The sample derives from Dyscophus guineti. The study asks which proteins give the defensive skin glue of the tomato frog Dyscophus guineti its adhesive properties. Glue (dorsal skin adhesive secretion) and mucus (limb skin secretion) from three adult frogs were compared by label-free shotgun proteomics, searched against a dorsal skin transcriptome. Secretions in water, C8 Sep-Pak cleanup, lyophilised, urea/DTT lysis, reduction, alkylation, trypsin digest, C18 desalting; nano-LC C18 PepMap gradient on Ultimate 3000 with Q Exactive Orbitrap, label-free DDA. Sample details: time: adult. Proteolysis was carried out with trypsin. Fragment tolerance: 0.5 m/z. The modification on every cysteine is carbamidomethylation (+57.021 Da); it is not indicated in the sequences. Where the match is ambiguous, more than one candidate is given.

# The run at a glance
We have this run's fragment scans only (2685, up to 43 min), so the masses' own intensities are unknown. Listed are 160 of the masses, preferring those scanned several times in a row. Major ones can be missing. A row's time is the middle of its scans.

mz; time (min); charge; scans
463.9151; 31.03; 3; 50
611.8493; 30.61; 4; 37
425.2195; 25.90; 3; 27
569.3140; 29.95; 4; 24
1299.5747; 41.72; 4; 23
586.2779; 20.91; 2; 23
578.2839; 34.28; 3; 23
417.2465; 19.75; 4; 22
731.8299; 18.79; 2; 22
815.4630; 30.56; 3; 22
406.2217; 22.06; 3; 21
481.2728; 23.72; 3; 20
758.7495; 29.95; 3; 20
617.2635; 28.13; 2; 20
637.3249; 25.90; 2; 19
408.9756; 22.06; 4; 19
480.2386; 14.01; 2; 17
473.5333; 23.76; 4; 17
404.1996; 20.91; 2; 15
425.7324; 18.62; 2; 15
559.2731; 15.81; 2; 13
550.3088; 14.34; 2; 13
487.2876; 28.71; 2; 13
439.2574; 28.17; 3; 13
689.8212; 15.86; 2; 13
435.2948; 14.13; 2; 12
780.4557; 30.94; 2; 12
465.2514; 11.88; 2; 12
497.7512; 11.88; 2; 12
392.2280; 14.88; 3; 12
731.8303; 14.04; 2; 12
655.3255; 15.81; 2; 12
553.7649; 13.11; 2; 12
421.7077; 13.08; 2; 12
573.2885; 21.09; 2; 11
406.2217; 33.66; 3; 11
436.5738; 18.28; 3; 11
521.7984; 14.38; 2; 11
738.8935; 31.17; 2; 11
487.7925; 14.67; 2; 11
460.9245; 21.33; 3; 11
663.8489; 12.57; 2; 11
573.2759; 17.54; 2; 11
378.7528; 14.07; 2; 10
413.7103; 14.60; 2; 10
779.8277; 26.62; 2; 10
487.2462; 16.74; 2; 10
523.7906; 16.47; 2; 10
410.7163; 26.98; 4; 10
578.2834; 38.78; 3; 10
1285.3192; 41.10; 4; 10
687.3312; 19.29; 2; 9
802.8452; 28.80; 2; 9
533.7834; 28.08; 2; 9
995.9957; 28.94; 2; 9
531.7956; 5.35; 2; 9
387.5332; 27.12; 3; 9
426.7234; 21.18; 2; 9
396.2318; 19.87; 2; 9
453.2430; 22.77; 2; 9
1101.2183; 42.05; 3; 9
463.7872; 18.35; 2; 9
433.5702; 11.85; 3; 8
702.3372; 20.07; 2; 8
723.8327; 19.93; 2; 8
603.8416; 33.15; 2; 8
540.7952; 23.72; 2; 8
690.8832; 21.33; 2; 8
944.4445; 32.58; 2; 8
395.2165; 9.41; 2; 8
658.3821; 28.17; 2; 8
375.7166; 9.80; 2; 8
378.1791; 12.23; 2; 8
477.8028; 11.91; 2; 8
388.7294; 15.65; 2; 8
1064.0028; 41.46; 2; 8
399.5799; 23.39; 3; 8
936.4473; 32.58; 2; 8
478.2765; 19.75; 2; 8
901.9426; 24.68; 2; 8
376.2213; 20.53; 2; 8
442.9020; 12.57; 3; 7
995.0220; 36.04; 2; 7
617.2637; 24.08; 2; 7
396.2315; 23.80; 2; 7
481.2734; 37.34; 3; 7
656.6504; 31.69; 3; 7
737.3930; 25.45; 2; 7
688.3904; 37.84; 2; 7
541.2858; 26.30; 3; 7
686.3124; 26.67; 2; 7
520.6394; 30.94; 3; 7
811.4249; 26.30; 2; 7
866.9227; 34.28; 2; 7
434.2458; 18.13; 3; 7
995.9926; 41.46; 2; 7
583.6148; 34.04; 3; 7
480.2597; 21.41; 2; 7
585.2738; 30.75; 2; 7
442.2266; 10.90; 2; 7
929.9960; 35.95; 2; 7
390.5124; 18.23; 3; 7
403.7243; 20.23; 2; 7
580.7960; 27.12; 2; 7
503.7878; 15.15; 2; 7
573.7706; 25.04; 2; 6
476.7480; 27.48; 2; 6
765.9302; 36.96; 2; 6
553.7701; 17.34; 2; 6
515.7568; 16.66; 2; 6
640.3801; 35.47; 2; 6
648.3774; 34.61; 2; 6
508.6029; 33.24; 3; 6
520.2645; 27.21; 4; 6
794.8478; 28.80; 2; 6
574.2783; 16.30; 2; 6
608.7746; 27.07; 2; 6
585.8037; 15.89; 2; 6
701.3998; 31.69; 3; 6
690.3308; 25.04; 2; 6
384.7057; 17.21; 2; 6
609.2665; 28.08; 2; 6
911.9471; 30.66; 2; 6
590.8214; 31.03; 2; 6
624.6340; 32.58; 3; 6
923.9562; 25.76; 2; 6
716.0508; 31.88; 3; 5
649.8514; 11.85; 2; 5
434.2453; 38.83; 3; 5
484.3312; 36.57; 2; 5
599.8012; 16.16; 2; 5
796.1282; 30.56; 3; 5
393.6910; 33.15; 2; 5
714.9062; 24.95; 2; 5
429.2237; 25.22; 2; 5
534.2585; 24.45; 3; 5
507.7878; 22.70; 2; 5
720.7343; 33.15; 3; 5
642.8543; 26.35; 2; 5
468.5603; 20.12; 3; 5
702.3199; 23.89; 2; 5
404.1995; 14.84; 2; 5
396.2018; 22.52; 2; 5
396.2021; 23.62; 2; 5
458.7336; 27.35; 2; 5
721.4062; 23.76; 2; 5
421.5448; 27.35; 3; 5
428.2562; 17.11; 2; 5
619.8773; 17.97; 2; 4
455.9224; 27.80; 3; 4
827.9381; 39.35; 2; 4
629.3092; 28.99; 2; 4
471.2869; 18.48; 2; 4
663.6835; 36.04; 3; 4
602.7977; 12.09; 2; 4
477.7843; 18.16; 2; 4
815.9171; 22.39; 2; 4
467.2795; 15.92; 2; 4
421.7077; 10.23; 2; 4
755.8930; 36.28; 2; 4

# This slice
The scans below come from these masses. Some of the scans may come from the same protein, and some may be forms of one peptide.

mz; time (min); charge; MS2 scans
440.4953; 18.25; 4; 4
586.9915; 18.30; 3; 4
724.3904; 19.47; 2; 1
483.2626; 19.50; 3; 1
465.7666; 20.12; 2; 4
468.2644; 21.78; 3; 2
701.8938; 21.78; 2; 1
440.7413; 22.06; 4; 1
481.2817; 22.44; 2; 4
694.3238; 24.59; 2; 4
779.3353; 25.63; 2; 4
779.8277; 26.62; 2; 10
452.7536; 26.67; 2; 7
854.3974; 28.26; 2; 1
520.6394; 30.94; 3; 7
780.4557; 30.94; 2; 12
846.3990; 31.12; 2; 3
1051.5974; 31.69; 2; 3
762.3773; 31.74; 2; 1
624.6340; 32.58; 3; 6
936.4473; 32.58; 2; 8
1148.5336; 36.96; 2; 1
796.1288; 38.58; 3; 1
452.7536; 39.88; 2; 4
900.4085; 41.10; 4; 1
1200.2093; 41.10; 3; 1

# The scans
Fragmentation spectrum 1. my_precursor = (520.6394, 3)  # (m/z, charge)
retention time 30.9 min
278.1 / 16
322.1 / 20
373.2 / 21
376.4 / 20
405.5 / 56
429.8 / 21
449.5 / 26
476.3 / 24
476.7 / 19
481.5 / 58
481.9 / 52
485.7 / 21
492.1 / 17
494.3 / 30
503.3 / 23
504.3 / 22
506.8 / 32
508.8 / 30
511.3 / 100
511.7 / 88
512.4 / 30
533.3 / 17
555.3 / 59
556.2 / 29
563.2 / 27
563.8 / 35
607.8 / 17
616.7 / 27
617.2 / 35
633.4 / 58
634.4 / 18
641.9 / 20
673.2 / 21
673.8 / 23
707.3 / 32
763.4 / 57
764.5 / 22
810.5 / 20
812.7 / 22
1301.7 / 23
Possible peptides:
1) VPIPPEVGSEPVVIK	60%
2) none of these	40%
Marked peaks: 278.1: y5++, 429.8: b9-H2O++, 476.3: a5+, 494.3: b10-H2O++, 503.3: b10++, 555.3: y5+, 556.2: y5+ 13C, 633.4: b6+, 634.4: b6+ 13C, 641.9: b13-H2O++, 707.3: b14++, 810.5: y8-H2O+

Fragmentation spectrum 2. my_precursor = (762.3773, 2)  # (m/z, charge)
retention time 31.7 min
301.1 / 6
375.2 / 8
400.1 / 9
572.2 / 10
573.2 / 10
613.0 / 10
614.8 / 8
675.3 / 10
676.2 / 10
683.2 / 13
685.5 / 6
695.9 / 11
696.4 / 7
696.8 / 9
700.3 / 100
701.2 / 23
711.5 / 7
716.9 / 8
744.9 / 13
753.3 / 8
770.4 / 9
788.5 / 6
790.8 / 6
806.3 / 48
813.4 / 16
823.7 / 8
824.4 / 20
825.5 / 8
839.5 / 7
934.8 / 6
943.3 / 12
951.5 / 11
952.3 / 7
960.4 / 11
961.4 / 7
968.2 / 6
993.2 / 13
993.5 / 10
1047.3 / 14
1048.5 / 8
Possible peptides:
1) EFVTSFLPNNNNK	90%
Marked peaks: 375.2: y3+, 700.3: y6+, 701.2: y6+ 13C, 711.5: b6+, 753.3: precursor-H2O++, 806.3: b7-H2O+, 813.4: y7+, 824.4: b7+, 825.5: b7+ 13C, 960.4: y8+, 961.4: y8+ 13C

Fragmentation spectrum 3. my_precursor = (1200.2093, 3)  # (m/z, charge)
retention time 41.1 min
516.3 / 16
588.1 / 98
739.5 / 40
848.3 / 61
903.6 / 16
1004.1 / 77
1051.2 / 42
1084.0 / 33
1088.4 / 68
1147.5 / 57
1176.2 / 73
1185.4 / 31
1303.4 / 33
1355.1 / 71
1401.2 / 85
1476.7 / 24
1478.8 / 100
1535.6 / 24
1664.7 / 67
Possible peptides:
1) NTCIQNSWGTEELELESMPFGPGDNFEVEIR	60%
2) none of these	40%
Marked peaks: 516.3: y4+, 848.3: y15++, 903.6: y16-H2O++, 1476.7: y13+

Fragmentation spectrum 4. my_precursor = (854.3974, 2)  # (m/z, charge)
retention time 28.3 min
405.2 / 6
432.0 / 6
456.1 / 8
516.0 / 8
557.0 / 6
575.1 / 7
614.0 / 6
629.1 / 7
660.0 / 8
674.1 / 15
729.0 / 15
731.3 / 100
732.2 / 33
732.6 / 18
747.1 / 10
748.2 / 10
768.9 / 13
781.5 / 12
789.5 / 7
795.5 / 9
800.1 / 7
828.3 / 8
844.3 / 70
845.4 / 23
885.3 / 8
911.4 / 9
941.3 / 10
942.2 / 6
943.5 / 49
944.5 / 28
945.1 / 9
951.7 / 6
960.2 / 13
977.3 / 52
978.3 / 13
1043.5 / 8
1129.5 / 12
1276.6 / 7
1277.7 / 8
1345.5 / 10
Possible peptides:
1) GDSGDM[Oxidation]SVVLPSDSLGR	90%
Marked peaks: 432.0: b5+, 731.3: y7+, 732.2: y7+ 13C, 844.3: y8+, 943.5: y9+, 944.5: y9+ 13C, 977.3: b10+, 978.3: b10+ 13C, 1129.5: y11+, 1276.6: y12+, 1345.5: b14-H2O+

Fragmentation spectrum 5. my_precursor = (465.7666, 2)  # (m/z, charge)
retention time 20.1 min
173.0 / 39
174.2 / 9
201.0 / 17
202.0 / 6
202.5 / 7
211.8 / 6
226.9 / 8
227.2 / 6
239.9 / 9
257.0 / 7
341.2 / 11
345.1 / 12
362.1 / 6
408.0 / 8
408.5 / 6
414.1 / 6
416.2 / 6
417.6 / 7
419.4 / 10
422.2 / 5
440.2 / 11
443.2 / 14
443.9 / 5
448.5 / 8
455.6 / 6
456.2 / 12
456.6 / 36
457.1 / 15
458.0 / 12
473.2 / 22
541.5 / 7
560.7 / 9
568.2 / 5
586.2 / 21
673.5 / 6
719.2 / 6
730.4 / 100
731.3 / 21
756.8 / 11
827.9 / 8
Possible peptides: no reliable match

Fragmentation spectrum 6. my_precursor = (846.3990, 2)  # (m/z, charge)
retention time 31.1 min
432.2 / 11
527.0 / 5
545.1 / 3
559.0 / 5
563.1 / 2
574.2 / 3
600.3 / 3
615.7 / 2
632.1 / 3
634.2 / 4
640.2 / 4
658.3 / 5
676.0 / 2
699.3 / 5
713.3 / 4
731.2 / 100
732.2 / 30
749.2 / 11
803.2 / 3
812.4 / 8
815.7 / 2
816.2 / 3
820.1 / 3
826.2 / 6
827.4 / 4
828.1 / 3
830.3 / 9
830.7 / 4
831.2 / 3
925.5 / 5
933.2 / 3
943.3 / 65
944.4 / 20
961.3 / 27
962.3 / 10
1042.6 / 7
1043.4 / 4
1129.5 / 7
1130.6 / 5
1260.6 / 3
Against scan 4, the neutral mass is about 16.00 Da lighter. Recurring here: that scan's y7+, y9+ and y11+. Shifted by that mass: that scan's b10+ to 961.3, y12+ to 1260.6.
Possible peptides:
1) GDSGDMSVVLPSDSLGR	90%
Marked peaks: 432.2: y4+, 545.1: b6-H2O+, 563.1: b6+, 632.1: b7-H2O+, 634.2: y6+, 713.3: y7-H2O+, 731.2: y7+, 732.2: y7+ 13C, 749.2: b8+, 830.3: b9-H2O+, 925.5: y9-H2O+, 943.3: y9+, 944.4: y9+ 13C, 961.3: b10+, 962.3: b10+ 13C, 1042.6: y10+, 1043.4: y10+ 13C, 1129.5: y11+, 1130.6: y11+ 13C, 1260.6: y12+

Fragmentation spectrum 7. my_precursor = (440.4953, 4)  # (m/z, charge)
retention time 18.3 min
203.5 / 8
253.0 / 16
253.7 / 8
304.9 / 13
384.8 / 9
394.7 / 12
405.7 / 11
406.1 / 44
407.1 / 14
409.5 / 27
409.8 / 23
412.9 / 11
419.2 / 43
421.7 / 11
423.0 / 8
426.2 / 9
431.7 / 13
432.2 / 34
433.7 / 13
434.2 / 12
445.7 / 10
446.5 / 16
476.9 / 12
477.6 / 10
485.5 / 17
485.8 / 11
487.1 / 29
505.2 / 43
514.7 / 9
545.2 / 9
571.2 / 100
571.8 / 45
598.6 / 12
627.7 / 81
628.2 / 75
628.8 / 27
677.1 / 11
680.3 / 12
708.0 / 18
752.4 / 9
Possible peptides:
1) NNKEPSKTELLVTGTK	90%
Marked peaks: 304.9: y3+, 406.1: y4+, 407.1: y4+ 13C, 419.2: b11+++, 487.1: y5-H2O+, 505.2: y5+, 514.7: b9++, 545.2: y10++, 571.2: b10++, 627.7: b11++, 677.1: b12++

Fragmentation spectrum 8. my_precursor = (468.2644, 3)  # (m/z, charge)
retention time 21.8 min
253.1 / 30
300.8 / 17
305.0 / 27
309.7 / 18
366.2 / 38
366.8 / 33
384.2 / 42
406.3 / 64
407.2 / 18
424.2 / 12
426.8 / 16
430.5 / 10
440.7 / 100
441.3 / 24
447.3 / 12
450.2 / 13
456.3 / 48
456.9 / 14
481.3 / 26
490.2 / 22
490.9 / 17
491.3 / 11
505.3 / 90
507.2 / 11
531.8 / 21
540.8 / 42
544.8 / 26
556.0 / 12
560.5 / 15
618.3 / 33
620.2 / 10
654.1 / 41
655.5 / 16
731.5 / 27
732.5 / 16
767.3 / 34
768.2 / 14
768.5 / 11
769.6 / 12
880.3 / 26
Compared with scan 7, this peptide measures about 356.18 Da lighter. Recurring here: that scan's y3+, y4+ and y5+.
Possible peptides:
1) EPSKTELLVTGTK	99%
Marked peaks: 253.1: y5++, 305.0: y3+, 309.7: y6++, 366.2: y7++, 384.2: b7-H2O++, 406.3: y4+, 407.2: y4+ 13C, 424.2: b4-H2O+, 440.7: b8-H2O++, 450.2: b8++, 481.3: y9++, 505.3: y5+, 540.8: b10-H2O++, 618.3: y6+, 731.5: y7+, 732.5: y7+ 13C

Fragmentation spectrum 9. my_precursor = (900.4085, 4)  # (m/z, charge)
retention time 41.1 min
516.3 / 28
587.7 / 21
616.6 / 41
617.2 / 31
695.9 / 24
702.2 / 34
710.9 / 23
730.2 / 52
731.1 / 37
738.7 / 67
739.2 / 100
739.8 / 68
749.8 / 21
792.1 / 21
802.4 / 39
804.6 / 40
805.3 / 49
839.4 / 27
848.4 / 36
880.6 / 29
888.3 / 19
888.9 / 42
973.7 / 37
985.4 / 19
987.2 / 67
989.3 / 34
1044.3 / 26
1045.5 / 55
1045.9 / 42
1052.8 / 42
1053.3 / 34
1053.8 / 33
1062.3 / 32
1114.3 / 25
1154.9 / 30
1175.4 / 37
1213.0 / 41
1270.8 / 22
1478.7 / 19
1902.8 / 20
Possible peptides:
1) NTCIQNSWGTEELELESMPFGPGDNFEVEIR	90%
Marked peaks: 516.3: y4+, 616.6: y11++, 617.2: b5+, 710.9: b12++, 738.7: y13++, 792.1: y6+, 804.6: y14++, 839.4: y15-NH3++ or y15-H2O++, 848.4: y15++, 888.9: b15++, 987.2: b8-NH3+ or b17-H2O++, 1044.3: b9-NH3+, 1052.8: b18-H2O++, 1062.3: b18++, 1154.9: y20++, 1175.4: y10+, 1213.0: b21++

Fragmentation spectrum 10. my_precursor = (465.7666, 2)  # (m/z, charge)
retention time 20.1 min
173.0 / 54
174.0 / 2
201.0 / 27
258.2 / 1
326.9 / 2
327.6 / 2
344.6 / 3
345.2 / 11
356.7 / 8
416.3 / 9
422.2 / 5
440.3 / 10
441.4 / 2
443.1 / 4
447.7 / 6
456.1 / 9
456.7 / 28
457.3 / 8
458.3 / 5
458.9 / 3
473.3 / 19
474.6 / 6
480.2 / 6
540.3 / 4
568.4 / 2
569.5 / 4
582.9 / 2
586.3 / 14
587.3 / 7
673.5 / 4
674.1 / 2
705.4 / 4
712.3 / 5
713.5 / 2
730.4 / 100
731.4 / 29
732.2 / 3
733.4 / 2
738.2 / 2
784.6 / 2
Possible peptides: no confident match

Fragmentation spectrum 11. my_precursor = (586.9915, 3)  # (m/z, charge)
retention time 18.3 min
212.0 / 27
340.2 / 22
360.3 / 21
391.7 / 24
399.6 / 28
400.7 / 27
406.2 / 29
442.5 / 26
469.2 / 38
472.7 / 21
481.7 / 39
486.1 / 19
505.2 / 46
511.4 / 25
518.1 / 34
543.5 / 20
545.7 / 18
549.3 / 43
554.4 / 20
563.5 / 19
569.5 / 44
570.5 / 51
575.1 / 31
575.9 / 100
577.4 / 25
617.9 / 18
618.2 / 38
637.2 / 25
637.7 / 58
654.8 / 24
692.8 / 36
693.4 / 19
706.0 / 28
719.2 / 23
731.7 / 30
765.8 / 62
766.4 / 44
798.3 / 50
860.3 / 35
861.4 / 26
Relative to scan 8, the neutral mass is about 356.18 Da heavier. The peaks in common include that scan's y4+, y5+, y6+, y7+ and y9++.
Possible peptides:
1) NNKEPSKTELLVTGTK	99%
Marked peaks: 212.0: b2-NH3+, 340.2: b3-NH3+, 399.6: b7++, 406.2: y4+, 481.7: y9++, 486.1: b4+, 505.2: y5+, 545.7: y10++, 549.3: y15+++, 618.2: y6+, 637.7: y12++, 731.7: y7+, 765.8: y14++, 798.3: b7+, 860.3: y8+

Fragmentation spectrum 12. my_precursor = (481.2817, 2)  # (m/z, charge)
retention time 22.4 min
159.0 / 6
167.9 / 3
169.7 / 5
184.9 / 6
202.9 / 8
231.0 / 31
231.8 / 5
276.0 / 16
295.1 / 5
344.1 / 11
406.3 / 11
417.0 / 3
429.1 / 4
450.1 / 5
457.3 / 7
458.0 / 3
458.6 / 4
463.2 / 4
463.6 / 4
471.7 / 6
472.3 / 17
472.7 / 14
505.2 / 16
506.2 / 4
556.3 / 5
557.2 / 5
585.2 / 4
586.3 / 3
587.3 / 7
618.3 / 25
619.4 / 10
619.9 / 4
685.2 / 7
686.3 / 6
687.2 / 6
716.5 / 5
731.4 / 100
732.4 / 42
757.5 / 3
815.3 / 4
Relative to scan 8, this peptide measures about 441.22 Da lighter. Shared peaks include that scan's y4+, y5+, y6+ and y7+.
Possible peptides:
1) TELLVTGTK	99%
Marked peaks: 202.9: a2+, 231.0: b2+, 344.1: b3+, 406.3: y4+, 457.3: b4+, 472.3: precursor-H2O++, 505.2: y5+, 506.2: y5+ 13C, 556.3: b5+, 618.3: y6+, 619.4: y6+ 13C, 731.4: y7+, 732.4: y7+ 13C, 815.3: b8+

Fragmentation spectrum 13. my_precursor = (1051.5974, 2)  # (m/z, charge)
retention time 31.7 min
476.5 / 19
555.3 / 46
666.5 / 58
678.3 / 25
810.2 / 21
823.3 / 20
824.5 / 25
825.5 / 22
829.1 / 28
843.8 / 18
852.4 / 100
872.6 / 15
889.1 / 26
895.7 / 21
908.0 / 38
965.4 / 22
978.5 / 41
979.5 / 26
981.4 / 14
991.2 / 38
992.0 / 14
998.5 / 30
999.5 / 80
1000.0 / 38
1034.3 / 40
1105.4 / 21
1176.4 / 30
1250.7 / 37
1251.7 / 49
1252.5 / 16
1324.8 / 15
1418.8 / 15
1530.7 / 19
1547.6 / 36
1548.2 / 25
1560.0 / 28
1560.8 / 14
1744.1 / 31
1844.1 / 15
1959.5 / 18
Possible peptides:
1) GETVRVPIPPEVGSEPVVIK	90%
Marked peaks: 555.3: y5+, 666.5: b13++ or y6-H2O+, 824.5: a8+, 852.4: b8+, 872.6: b17++, 908.0: y17++, 978.5: b19++, 1250.7: y12+, 1418.8: b14+, 1530.7: b15-NH3+, 1547.6: b15+, 1560.0: y15+, 1560.8: y15+ 13C, 1744.1: b17+

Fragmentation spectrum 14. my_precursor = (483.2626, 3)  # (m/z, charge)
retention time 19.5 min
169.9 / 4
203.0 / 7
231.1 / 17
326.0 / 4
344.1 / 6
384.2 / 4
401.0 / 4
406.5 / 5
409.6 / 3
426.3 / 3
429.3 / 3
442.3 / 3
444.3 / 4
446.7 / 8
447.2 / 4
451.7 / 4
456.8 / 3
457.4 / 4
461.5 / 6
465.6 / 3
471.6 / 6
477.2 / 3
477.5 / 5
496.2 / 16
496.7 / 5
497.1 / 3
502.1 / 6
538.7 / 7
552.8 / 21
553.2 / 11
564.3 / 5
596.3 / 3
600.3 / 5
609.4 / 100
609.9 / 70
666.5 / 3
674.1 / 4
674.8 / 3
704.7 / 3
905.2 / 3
Against scan 12, the neutral mass is about 486.22 Da heavier. Shared peaks include scan 12's b2+, b3+ and b4+.
Possible peptides:
1) TELLVTGTKDNTR	90%
Marked peaks: 203.0: a2+, 231.1: b2+, 344.1: b3+, 446.7: y8++, 457.4: b4+, 496.2: y9++, 552.8: y10++, 609.4: y11++, 674.1: y12++

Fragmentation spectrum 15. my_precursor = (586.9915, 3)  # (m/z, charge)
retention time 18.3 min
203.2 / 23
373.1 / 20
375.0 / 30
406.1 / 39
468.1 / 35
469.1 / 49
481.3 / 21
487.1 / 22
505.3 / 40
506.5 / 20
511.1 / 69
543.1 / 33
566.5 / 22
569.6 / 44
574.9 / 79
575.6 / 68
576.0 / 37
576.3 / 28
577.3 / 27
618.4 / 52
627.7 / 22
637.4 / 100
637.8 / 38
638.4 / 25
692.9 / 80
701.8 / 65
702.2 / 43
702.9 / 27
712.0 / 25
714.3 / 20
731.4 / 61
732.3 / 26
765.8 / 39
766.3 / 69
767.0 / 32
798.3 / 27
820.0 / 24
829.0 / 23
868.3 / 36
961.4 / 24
The same precursor as scan 11 and at about the same time. Shared peaks include scan 11's b7+, y4+, y5+, y6+, y7+, y9++, y12++ and y14++.
Possible peptides:
1) NNKEPSKTELLVTGTK	99%
Marked peaks: 406.1: y4+, 468.1: b4-H2O+ or y13+++, 469.1: b4-NH3+, 481.3: y9++, 505.3: y5+, 511.1: y14+++, 618.4: y6+, 627.7: b11++, 637.4: y12++, 701.8: y13++, 714.3: y7-NH3+, 731.4: y7+, 732.3: y7+ 13C, 766.3: y14++, 798.3: b7+, 961.4: y9+

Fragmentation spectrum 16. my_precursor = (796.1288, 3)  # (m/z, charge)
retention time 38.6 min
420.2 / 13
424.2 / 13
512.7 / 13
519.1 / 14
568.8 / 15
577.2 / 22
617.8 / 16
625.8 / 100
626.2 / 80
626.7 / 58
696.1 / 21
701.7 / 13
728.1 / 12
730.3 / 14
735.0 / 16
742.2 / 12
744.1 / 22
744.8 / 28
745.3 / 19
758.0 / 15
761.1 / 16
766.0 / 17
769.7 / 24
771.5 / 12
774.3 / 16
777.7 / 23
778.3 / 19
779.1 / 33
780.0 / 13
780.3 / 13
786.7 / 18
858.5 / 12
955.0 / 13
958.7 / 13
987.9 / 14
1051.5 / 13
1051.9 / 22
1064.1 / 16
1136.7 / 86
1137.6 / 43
Possible peptides:
1) VGKGETVRVPIPPEVGSEPVVIK	99%
Marked peaks: 625.8: y12++, 701.7: y20+++, 730.3: b14++, 771.5: y7+, 858.5: y16++, 958.7: y18++, 1051.9: y20++, 1064.1: b21++, 1136.7: b11+, 1137.6: b11+ 13C

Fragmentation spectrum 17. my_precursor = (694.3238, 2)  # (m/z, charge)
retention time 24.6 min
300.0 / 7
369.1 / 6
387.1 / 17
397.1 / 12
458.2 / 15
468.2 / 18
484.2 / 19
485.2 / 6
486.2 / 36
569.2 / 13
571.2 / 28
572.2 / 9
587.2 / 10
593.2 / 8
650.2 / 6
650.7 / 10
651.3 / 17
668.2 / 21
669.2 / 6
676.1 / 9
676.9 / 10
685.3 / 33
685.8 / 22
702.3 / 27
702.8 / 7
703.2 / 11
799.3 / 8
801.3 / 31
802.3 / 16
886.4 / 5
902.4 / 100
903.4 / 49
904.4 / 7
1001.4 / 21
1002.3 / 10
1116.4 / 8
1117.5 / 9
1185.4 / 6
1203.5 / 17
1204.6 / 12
Possible peptides:
1) SPSDVTVMSSSYK	99%
Marked peaks: 369.1: b4-H2O+, 387.1: b4+, 397.1: y3+, 458.2: a5+, 468.2: b5-H2O+, 484.2: y4+, 485.2: y4+ 13C, 486.2: b5+, 569.2: b6-H2O+, 571.2: y5+, 572.2: y5+ 13C, 587.2: b6+, 593.2: y11-H2O++, 651.3: y12++, 668.2: b7-H2O+, 669.2: b7-H2O+ 13C, 685.3: precursor-H2O++, 702.3: y6+, 799.3: b8-H2O+, 801.3: y7+, 802.3: y7+ 13C, 886.4: b9-H2O+, 902.4: y8+, 903.4: y8+ 13C, 904.4: b9+, 1001.4: y9+, 1002.3: y9+ 13C, 1116.4: y10+, 1185.4: y11-H2O+, 1203.5: y11+, 1204.6: y11+ 13C

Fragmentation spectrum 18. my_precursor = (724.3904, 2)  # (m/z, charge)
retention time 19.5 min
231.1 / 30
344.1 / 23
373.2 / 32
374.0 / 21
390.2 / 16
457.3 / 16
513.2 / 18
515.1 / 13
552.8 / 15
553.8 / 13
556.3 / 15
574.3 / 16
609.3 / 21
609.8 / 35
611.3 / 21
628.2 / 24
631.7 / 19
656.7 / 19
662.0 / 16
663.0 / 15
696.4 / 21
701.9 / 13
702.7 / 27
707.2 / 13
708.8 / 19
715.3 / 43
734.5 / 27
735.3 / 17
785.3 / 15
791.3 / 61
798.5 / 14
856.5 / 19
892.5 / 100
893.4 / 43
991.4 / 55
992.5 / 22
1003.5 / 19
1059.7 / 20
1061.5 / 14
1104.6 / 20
Same neutral mass as scan 14, at another charge and at about the same time. The peaks in common include that scan's b2+, b3+, b4+, y10++ and y11++.
Possible peptides:
1) TELLVTGTKDNTR	99%
Marked peaks: 231.1: b2+, 344.1: b3+, 373.2: y3-NH3+, 390.2: y3+, 457.3: b4+, 552.8: y10++, 556.3: b5+, 609.8: y11++, 696.4: b7-H2O+, 715.3: precursor-H2O++, 734.5: y6+, 791.3: y7+, 892.5: y8+, 893.4: y8+ 13C, 991.4: y9+, 992.5: y9+ 13C, 1104.6: y10+

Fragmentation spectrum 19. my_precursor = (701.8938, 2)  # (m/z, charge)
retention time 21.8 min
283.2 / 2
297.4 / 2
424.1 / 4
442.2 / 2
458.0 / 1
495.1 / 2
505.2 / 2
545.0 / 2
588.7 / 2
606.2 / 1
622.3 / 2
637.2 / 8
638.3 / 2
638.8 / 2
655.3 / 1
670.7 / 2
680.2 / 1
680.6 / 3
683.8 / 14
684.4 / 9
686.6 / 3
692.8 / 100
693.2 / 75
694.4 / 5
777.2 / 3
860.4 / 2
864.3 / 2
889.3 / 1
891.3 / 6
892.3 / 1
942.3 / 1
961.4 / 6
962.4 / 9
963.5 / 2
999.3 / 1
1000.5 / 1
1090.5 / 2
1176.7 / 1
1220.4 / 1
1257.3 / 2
Against scan 15, the neutral mass is about 356.18 Da lighter. Recurring here: that scan's y9+ and y12++. Shifted by that mass: that scan's b7+ to 442.2 (b4+ here).
Possible peptides:
1) EPSKTELLVTGTK	99%
Marked peaks: 424.1: b4-H2O+, 442.2: b4+, 637.2: y12++, 692.8: precursor-H2O++, 961.4: y9+

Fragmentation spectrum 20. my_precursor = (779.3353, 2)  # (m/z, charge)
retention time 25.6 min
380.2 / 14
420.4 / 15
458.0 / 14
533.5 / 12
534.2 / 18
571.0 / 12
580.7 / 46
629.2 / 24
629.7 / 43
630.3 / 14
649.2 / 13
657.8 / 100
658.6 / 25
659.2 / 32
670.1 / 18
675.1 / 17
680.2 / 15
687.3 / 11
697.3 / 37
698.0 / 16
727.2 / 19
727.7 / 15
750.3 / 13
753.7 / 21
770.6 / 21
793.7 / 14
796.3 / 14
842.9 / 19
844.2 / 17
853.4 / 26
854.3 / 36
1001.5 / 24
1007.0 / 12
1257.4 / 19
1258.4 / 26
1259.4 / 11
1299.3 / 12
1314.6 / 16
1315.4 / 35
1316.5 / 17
Possible peptides:
1) NEGPCFGVYSNGEK	99%
Marked peaks: 380.2: b4-H2O+, 534.2: y5+, 580.7: y10++, 629.7: y11++, 657.8: y12++, 680.2: y6-NH3+, 687.3: b6-H2O+, 697.3: y6+, 770.6: precursor-H2O++, 796.3: y7+, 853.4: y8+, 1314.6: y12+

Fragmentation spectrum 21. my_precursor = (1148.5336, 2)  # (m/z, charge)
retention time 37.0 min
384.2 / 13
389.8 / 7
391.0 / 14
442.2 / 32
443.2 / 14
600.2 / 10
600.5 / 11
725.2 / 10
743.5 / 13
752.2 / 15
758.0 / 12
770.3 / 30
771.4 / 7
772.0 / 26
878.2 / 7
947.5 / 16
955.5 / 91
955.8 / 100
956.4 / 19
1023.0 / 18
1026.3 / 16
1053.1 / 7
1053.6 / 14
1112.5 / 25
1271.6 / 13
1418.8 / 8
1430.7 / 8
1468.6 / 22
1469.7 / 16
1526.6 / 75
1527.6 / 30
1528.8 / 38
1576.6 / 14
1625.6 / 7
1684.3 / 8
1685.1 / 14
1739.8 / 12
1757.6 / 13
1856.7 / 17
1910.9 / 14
Possible peptides:
1) SEGIP[Oxidation]GGGVPWMSFGTYDPPTK	90%
Marked peaks: 442.2: y4+, 752.2: b9-H2O+, 770.3: b9+, 771.4: b9+ 13C, 878.2: y8+, 955.8: y18++, 1053.6: b11+, 1112.5: y10+, 1271.6: b13+, 1418.8: b14+, 1526.6: y13+, 1527.6: y13+ 13C, 1576.6: b16+, 1625.6: y14+, 1739.8: y16+

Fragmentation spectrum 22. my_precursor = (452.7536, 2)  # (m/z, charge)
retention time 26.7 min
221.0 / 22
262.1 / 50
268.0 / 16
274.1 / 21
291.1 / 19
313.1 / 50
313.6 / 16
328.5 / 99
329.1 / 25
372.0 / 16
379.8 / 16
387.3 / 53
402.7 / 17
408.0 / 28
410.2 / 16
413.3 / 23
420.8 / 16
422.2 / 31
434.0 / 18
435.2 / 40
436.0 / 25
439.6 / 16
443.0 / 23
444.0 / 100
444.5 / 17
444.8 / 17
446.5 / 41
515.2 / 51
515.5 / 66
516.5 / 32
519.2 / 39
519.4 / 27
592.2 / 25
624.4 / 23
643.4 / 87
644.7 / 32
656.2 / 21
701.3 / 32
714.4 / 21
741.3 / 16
Possible peptides:
1) FNQGAIVR	95%
Marked peaks: 262.1: b2+, 274.1: y2+, 372.0: b3-H2O+, 387.3: y3+, 444.0: precursor-H2O++, 515.5: y5+, 643.4: y6+

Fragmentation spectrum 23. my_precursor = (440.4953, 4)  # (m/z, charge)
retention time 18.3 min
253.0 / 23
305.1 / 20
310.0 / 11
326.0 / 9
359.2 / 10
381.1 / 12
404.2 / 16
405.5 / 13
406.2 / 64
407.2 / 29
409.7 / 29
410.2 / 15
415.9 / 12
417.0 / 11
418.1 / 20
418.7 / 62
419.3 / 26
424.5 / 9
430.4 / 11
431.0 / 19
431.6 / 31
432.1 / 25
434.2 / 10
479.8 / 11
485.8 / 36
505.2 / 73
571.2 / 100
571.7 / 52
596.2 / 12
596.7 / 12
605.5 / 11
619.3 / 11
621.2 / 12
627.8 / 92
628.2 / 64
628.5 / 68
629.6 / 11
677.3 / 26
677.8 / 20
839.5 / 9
Same precursor as scan 7 and at about the same time. Recurring here: that scan's b10++, b11++, b12++, y3+, y4+ and y5+.
Possible peptides:
1) NNKEPSKTELLVTGTK	90%
Marked peaks: 253.0: y5++, 305.1: y3+, 406.2: y4+, 431.0: y8++, 485.8: b13+++, 505.2: y5+, 571.2: b10++, 627.8: b11++, 677.3: b12++

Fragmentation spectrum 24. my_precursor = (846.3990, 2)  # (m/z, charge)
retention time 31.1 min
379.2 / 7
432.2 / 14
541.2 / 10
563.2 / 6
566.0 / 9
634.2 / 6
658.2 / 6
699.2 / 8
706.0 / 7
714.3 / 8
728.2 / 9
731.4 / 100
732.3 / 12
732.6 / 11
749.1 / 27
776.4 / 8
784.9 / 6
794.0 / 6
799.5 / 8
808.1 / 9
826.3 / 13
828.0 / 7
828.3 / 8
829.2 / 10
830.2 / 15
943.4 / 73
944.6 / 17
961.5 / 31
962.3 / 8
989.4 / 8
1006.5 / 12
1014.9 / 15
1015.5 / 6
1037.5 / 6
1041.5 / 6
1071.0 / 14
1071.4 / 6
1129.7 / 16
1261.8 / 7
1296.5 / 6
Same precursor as scan 6 and at about the same time. Recurring here: that scan's b6+, b8+, b10+, y6+, y7+, y9+ and y11+.
Possible peptides:
1) GDSGDMSVVLPSDSLGR	90%
Marked peaks: 432.2: y4+ or b5+, 563.2: b6+, 634.2: y6+, 714.3: y7-NH3+, 731.4: y7+, 732.3: y7+ 13C, 749.1: b8+, 826.3: y8-H2O+, 830.2: b9-H2O+, 943.4: y9+, 944.6: y9+ 13C, 961.5: b10+, 962.3: b10+ 13C, 1041.5: b11-NH3+, 1129.7: y11+

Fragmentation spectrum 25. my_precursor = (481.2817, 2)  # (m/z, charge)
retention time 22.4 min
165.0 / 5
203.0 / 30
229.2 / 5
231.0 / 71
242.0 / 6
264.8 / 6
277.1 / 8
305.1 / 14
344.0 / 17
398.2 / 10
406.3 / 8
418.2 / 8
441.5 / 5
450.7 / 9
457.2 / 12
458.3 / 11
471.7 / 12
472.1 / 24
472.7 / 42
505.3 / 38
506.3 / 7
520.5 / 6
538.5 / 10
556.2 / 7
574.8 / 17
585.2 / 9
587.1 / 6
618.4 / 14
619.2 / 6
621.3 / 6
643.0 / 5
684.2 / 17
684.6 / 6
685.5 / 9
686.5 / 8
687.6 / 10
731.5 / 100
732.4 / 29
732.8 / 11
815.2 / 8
The same precursor as scan 12 and at about the same time. The peaks in common include that scan's b3+, b4+, b5+, b8+, y4+, y5+, y6+ and y7+.
Possible peptides:
1) TELLVTGTK	99%
Marked peaks: 203.0: a2+, 231.0: b2+, 305.1: y3+, 344.0: b3+, 406.3: y4+, 457.2: b4+, 472.7: precursor-H2O++, 505.3: y5+, 506.3: y5+ 13C, 556.2: b5+, 618.4: y6+, 619.2: y6+ 13C, 731.5: y7+, 732.4: y7+ 13C, 815.2: b8+

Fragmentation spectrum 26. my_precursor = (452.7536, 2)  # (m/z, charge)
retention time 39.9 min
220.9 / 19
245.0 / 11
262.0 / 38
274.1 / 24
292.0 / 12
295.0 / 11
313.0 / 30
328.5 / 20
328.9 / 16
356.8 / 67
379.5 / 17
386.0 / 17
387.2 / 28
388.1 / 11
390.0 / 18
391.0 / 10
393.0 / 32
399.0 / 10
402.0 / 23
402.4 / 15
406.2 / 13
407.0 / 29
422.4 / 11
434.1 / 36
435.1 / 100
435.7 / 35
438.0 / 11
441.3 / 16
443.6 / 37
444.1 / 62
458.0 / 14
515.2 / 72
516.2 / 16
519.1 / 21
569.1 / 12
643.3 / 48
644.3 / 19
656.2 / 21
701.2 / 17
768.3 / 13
The same precursor as scan 22, but 13 min later. Recurring here: that scan's b2+, y2+, y3+, y5+ and y6+.
Possible peptides:
1) FNQGAIVR	99%
Marked peaks: 245.0: b2-NH3+, 262.0: b2+, 274.1: y2+, 387.2: y3+, 390.0: b3+, 444.1: precursor-H2O++, 515.2: y5+, 516.2: y5+ 13C, 643.3: y6+, 644.3: y6+ 13C

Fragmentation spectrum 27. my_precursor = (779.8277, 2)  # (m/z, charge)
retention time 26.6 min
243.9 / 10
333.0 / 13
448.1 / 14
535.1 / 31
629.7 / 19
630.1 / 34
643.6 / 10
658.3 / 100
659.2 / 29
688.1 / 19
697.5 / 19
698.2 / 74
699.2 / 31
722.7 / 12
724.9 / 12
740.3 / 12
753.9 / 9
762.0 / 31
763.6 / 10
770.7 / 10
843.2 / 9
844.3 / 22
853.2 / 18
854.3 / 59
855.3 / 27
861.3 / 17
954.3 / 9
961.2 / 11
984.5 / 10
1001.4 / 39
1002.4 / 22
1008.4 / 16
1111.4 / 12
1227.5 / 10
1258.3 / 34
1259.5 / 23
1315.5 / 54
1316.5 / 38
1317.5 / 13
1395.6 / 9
Possible peptides:
1) NEGPCFGVYSN[Deamidated]GEK	95%
Marked peaks: 243.9: b2+, 333.0: y3+, 448.1: y4+, 535.1: y5+, 630.1: y11++, 658.3: y12++, 688.1: b6-NH3+, 698.2: y6+, 699.2: y6+ 13C, 722.7: y13++, 770.7: precursor-H2O++, 843.2: b8-H2O+, 844.3: b8-NH3+, 854.3: y8+, 855.3: y8+ 13C, 861.3: b8+, 1001.4: y9+, 1002.4: y9+ 13C, 1111.4: b10+, 1258.3: y11+, 1259.5: y11+ 13C, 1315.5: y12+, 1316.5: y12+ 13C

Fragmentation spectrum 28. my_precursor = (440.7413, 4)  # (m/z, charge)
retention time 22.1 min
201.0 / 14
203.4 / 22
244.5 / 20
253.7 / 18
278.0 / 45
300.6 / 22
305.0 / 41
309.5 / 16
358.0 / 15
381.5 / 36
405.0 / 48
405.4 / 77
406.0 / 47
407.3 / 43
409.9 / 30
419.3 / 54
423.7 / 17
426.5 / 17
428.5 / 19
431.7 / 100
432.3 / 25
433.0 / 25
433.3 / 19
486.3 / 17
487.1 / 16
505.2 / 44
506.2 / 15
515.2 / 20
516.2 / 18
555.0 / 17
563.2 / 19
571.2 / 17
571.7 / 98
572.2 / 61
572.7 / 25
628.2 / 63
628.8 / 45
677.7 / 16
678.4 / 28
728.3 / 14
Relative to scan 7, this peptide measures about 0.98 Da heavier. Recurring here: that scan's b11++, y3+ and y5+.
Possible peptides:
1) N[Deamidated]NKEPSKTELLVTGTK	55%
2) NN[Deamidated]KEPSKTELLVTGTK	35%
The doubt is over which residue is modified.
Marked peaks under the best match: 305.0: y3+, 309.5: y6++, 358.0: b3+, 381.5: b10+++, 505.2: y5+, 506.2: y5+ 13C, 515.2: b9++, 571.7: b10++, 628.2: b11++, 677.7: b12++, 728.3: b13++

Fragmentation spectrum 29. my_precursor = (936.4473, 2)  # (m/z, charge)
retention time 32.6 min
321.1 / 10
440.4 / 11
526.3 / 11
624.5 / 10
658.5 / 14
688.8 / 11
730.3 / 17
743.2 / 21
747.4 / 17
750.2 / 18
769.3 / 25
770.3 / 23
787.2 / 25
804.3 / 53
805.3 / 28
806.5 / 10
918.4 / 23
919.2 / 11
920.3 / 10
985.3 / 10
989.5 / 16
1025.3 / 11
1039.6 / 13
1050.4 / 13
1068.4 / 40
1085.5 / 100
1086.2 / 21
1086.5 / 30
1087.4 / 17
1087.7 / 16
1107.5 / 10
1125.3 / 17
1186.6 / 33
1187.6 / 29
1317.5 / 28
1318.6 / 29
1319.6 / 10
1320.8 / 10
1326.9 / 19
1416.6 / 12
Possible peptides:
1) EYYVMTPALGPPNEYK	90%
Marked peaks: 730.3: y6-NH3+, 747.4: y6+, 769.3: b6-H2O+, 787.2: b6+, 804.3: y7+, 805.3: y7+ 13C, 1050.4: b9-H2O+, 1068.4: b9+, 1085.5: y10+, 1107.5: b10-H2O+, 1125.3: b10+, 1186.6: y11+, 1187.6: y11+ 13C, 1317.5: y12+, 1318.6: y12+ 13C, 1416.6: y13+ or b13-NH3+

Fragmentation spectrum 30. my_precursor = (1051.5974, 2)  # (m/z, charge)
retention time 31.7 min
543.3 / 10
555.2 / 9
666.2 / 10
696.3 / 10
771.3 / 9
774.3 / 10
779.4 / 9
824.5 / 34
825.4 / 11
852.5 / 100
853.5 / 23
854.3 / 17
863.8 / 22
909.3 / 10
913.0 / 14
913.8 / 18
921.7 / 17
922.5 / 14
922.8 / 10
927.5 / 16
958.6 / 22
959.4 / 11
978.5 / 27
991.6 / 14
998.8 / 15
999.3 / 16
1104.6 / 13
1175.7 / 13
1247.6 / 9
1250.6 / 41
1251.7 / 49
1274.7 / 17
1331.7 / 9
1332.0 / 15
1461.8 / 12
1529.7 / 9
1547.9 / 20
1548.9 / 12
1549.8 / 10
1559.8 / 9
The same precursor as scan 13 and at about the same time. Recurring here: that scan's b8+, b15+, b19++, y5+, y12+ and y15+.
Possible peptides:
1) GETVRVPIPPEVGSEPVVIK	90%
Marked peaks: 543.3: b5+, 555.2: y5+, 771.3: y7+, 824.5: a8+, 852.5: b8+, 853.5: b8+ 13C, 927.5: y9+, 958.6: y18++, 978.5: b19++, 1175.7: b11+, 1250.6: y12+, 1274.7: b12+, 1331.7: b13+, 1529.7: b15-H2O+, 1547.9: b15+, 1548.9: b15+ 13C, 1559.8: y15+

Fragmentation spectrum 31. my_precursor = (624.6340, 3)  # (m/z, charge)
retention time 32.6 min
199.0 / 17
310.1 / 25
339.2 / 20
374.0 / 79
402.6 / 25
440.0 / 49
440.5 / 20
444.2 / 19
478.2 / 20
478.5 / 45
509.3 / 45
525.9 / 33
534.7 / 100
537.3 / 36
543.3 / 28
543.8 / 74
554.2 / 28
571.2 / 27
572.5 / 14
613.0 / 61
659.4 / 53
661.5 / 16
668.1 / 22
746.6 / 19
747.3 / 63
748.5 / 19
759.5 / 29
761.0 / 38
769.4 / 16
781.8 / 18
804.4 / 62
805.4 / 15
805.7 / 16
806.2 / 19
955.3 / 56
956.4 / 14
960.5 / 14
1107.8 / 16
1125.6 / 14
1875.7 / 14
Same neutral mass as scan 29, at another charge and at about the same time. Recurring here: that scan's b10+, y6+ and y7+.
Possible peptides:
1) EYYVMTPALGPPNEYK	90%
Marked peaks: 310.1: y2+, 374.0: y6++, 402.6: y7++, 478.5: b8++, 525.9: b9-H2O++, 534.7: b9++, 543.3: y10++, 554.2: b10-H2O++, 659.4: y12++, 668.1: b5-H2O+, 747.3: y6+, 769.4: b6-H2O+, 804.4: y7+, 805.4: y7+ 13C, 955.3: b8+, 956.4: b8+ 13C, 1125.6: b10+

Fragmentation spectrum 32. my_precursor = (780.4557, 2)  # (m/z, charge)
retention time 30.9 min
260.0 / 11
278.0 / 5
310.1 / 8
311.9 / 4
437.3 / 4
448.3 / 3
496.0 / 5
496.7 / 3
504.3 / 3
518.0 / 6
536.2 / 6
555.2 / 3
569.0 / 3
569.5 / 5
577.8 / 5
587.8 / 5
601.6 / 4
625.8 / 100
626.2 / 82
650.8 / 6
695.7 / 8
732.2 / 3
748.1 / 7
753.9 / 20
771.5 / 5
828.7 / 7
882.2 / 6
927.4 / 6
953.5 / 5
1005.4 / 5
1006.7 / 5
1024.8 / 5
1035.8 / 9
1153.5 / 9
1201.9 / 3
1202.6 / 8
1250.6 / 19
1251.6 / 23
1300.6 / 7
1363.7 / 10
Against scan 13, this peptide measures about 542.28 Da lighter. Recurring here: scan 13's y5+ and y12+. Moved by the same mass: that scan's b8+ to 310.1 (b3+ here), b15+ to 1005.4 (b10+ here).
Possible peptides:
1) VPIPPEVGSEPVVIK	98%
Marked peaks: 260.0: y2+, 310.1: b3+, 504.3: b5+, 555.2: y5+, 625.8: y12++, 732.2: b7+, 927.4: y9+, 1005.4: b10+, 1153.5: y11+, 1250.6: y12+, 1300.6: b13+, 1363.7: y13+

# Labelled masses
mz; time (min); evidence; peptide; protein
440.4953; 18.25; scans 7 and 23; NNKEPSKTELLVTGTK; PRIT domain-containing protein (A0AAU7BBB6)
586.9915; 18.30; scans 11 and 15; NNKEPSKTELLVTGTK; PRIT domain-containing protein (A0AAU7BBB6)
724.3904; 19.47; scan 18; TELLVTGTKDNTR; PRIT domain-containing protein (A0AAU7BBB6)
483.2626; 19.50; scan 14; TELLVTGTKDNTR; PRIT domain-containing protein (A0AAU7BBB6)
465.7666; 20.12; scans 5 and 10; unknown; -
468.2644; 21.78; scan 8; EPSKTELLVTGTK; PRIT domain-containing protein (A0AAU7BBB6)
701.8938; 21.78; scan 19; EPSKTELLVTGTK; PRIT domain-containing protein (A0AAU7BBB6)
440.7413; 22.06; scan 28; N[Deamidated]NKEPSKTELLVTGTK (site uncertain); PRIT domain-containing protein (A0AAU7BBB6)
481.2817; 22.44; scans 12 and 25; TELLVTGTK; PRIT domain-containing protein (A0AAU7BBB6)
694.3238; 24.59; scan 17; SPSDVTVMSSSYK; PRIT domain-containing protein (A0AAU7BBB6)
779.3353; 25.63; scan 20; NEGPCFGVYSNGEK; Galectin (A0AAU7BBE0)
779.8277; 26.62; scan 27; NEGPCFGVYSN[Deamidated]GEK; Galectin (A0AAU7BBE0)
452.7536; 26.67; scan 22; FNQGAIVR; Galectin (A0AAU7BBE0)
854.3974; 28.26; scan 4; GDSGDM[Oxidation]SVVLPSDSLGR; PRIT domain-containing protein (A0AAU7BBB6)
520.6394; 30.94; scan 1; VPIPPEVGSEPVVIK (uncertain); PRIT domain-containing protein (A0AAU7BBB6), if the peptide is right
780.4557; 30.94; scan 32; VPIPPEVGSEPVVIK; PRIT domain-containing protein (A0AAU7BBB6)
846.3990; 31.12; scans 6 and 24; GDSGDMSVVLPSDSLGR; PRIT domain-containing protein (A0AAU7BBB6)
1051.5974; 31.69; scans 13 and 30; GETVRVPIPPEVGSEPVVIK; PRIT domain-containing protein (A0AAU7BBB6)
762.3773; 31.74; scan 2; EFVTSFLPNNNNK; PRIT domain-containing protein (A0AAU7BBB6)
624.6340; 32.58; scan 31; EYYVMTPALGPPNEYK; PRIT domain-containing protein (A0AAU7BBB6)
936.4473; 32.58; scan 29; EYYVMTPALGPPNEYK; PRIT domain-containing protein (A0AAU7BBB6)
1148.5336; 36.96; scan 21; SEGIP[Oxidation]GGGVPWMSFGTYDPPTK; PRIT domain-containing protein (A0AAU7BBB6)
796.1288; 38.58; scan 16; VGKGETVRVPIPPEVGSEPVVIK; PRIT domain-containing protein (A0AAU7BBB6)
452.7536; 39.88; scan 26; FNQGAIVR; Galectin (A0AAU7BBE0)
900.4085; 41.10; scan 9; NTCIQNSWGTEELELESMPFGPGDNFEVEIR; Galectin (A0AAU7BBE0)
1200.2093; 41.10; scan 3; NTCIQNSWGTEELELESMPFGPGDNFEVEIR (uncertain); Galectin (A0AAU7BBE0), if the peptide is right

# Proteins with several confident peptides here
- Scans 2, 4, 6, 7, 8, 11, 12, 13, 14, 15, 16, 17, 18, 19, 21, 23, 24, 25, 28, 29, 30, 31 and 32: 12 peptides of PRIT domain-containing protein (A0AAU7BBB6, Dyscophus guineti). These scans cover residues 80-101, 104-133 and 149-217 of its 3243 residues. Scan 1 may belong here too.
- Scans 9, 20, 22, 26 and 27: 3 peptides of Galectin (A0AAU7BBE0, Dyscophus guineti). These scans cover residues 64-116 of its 145 residues. Scan 3 may belong here too.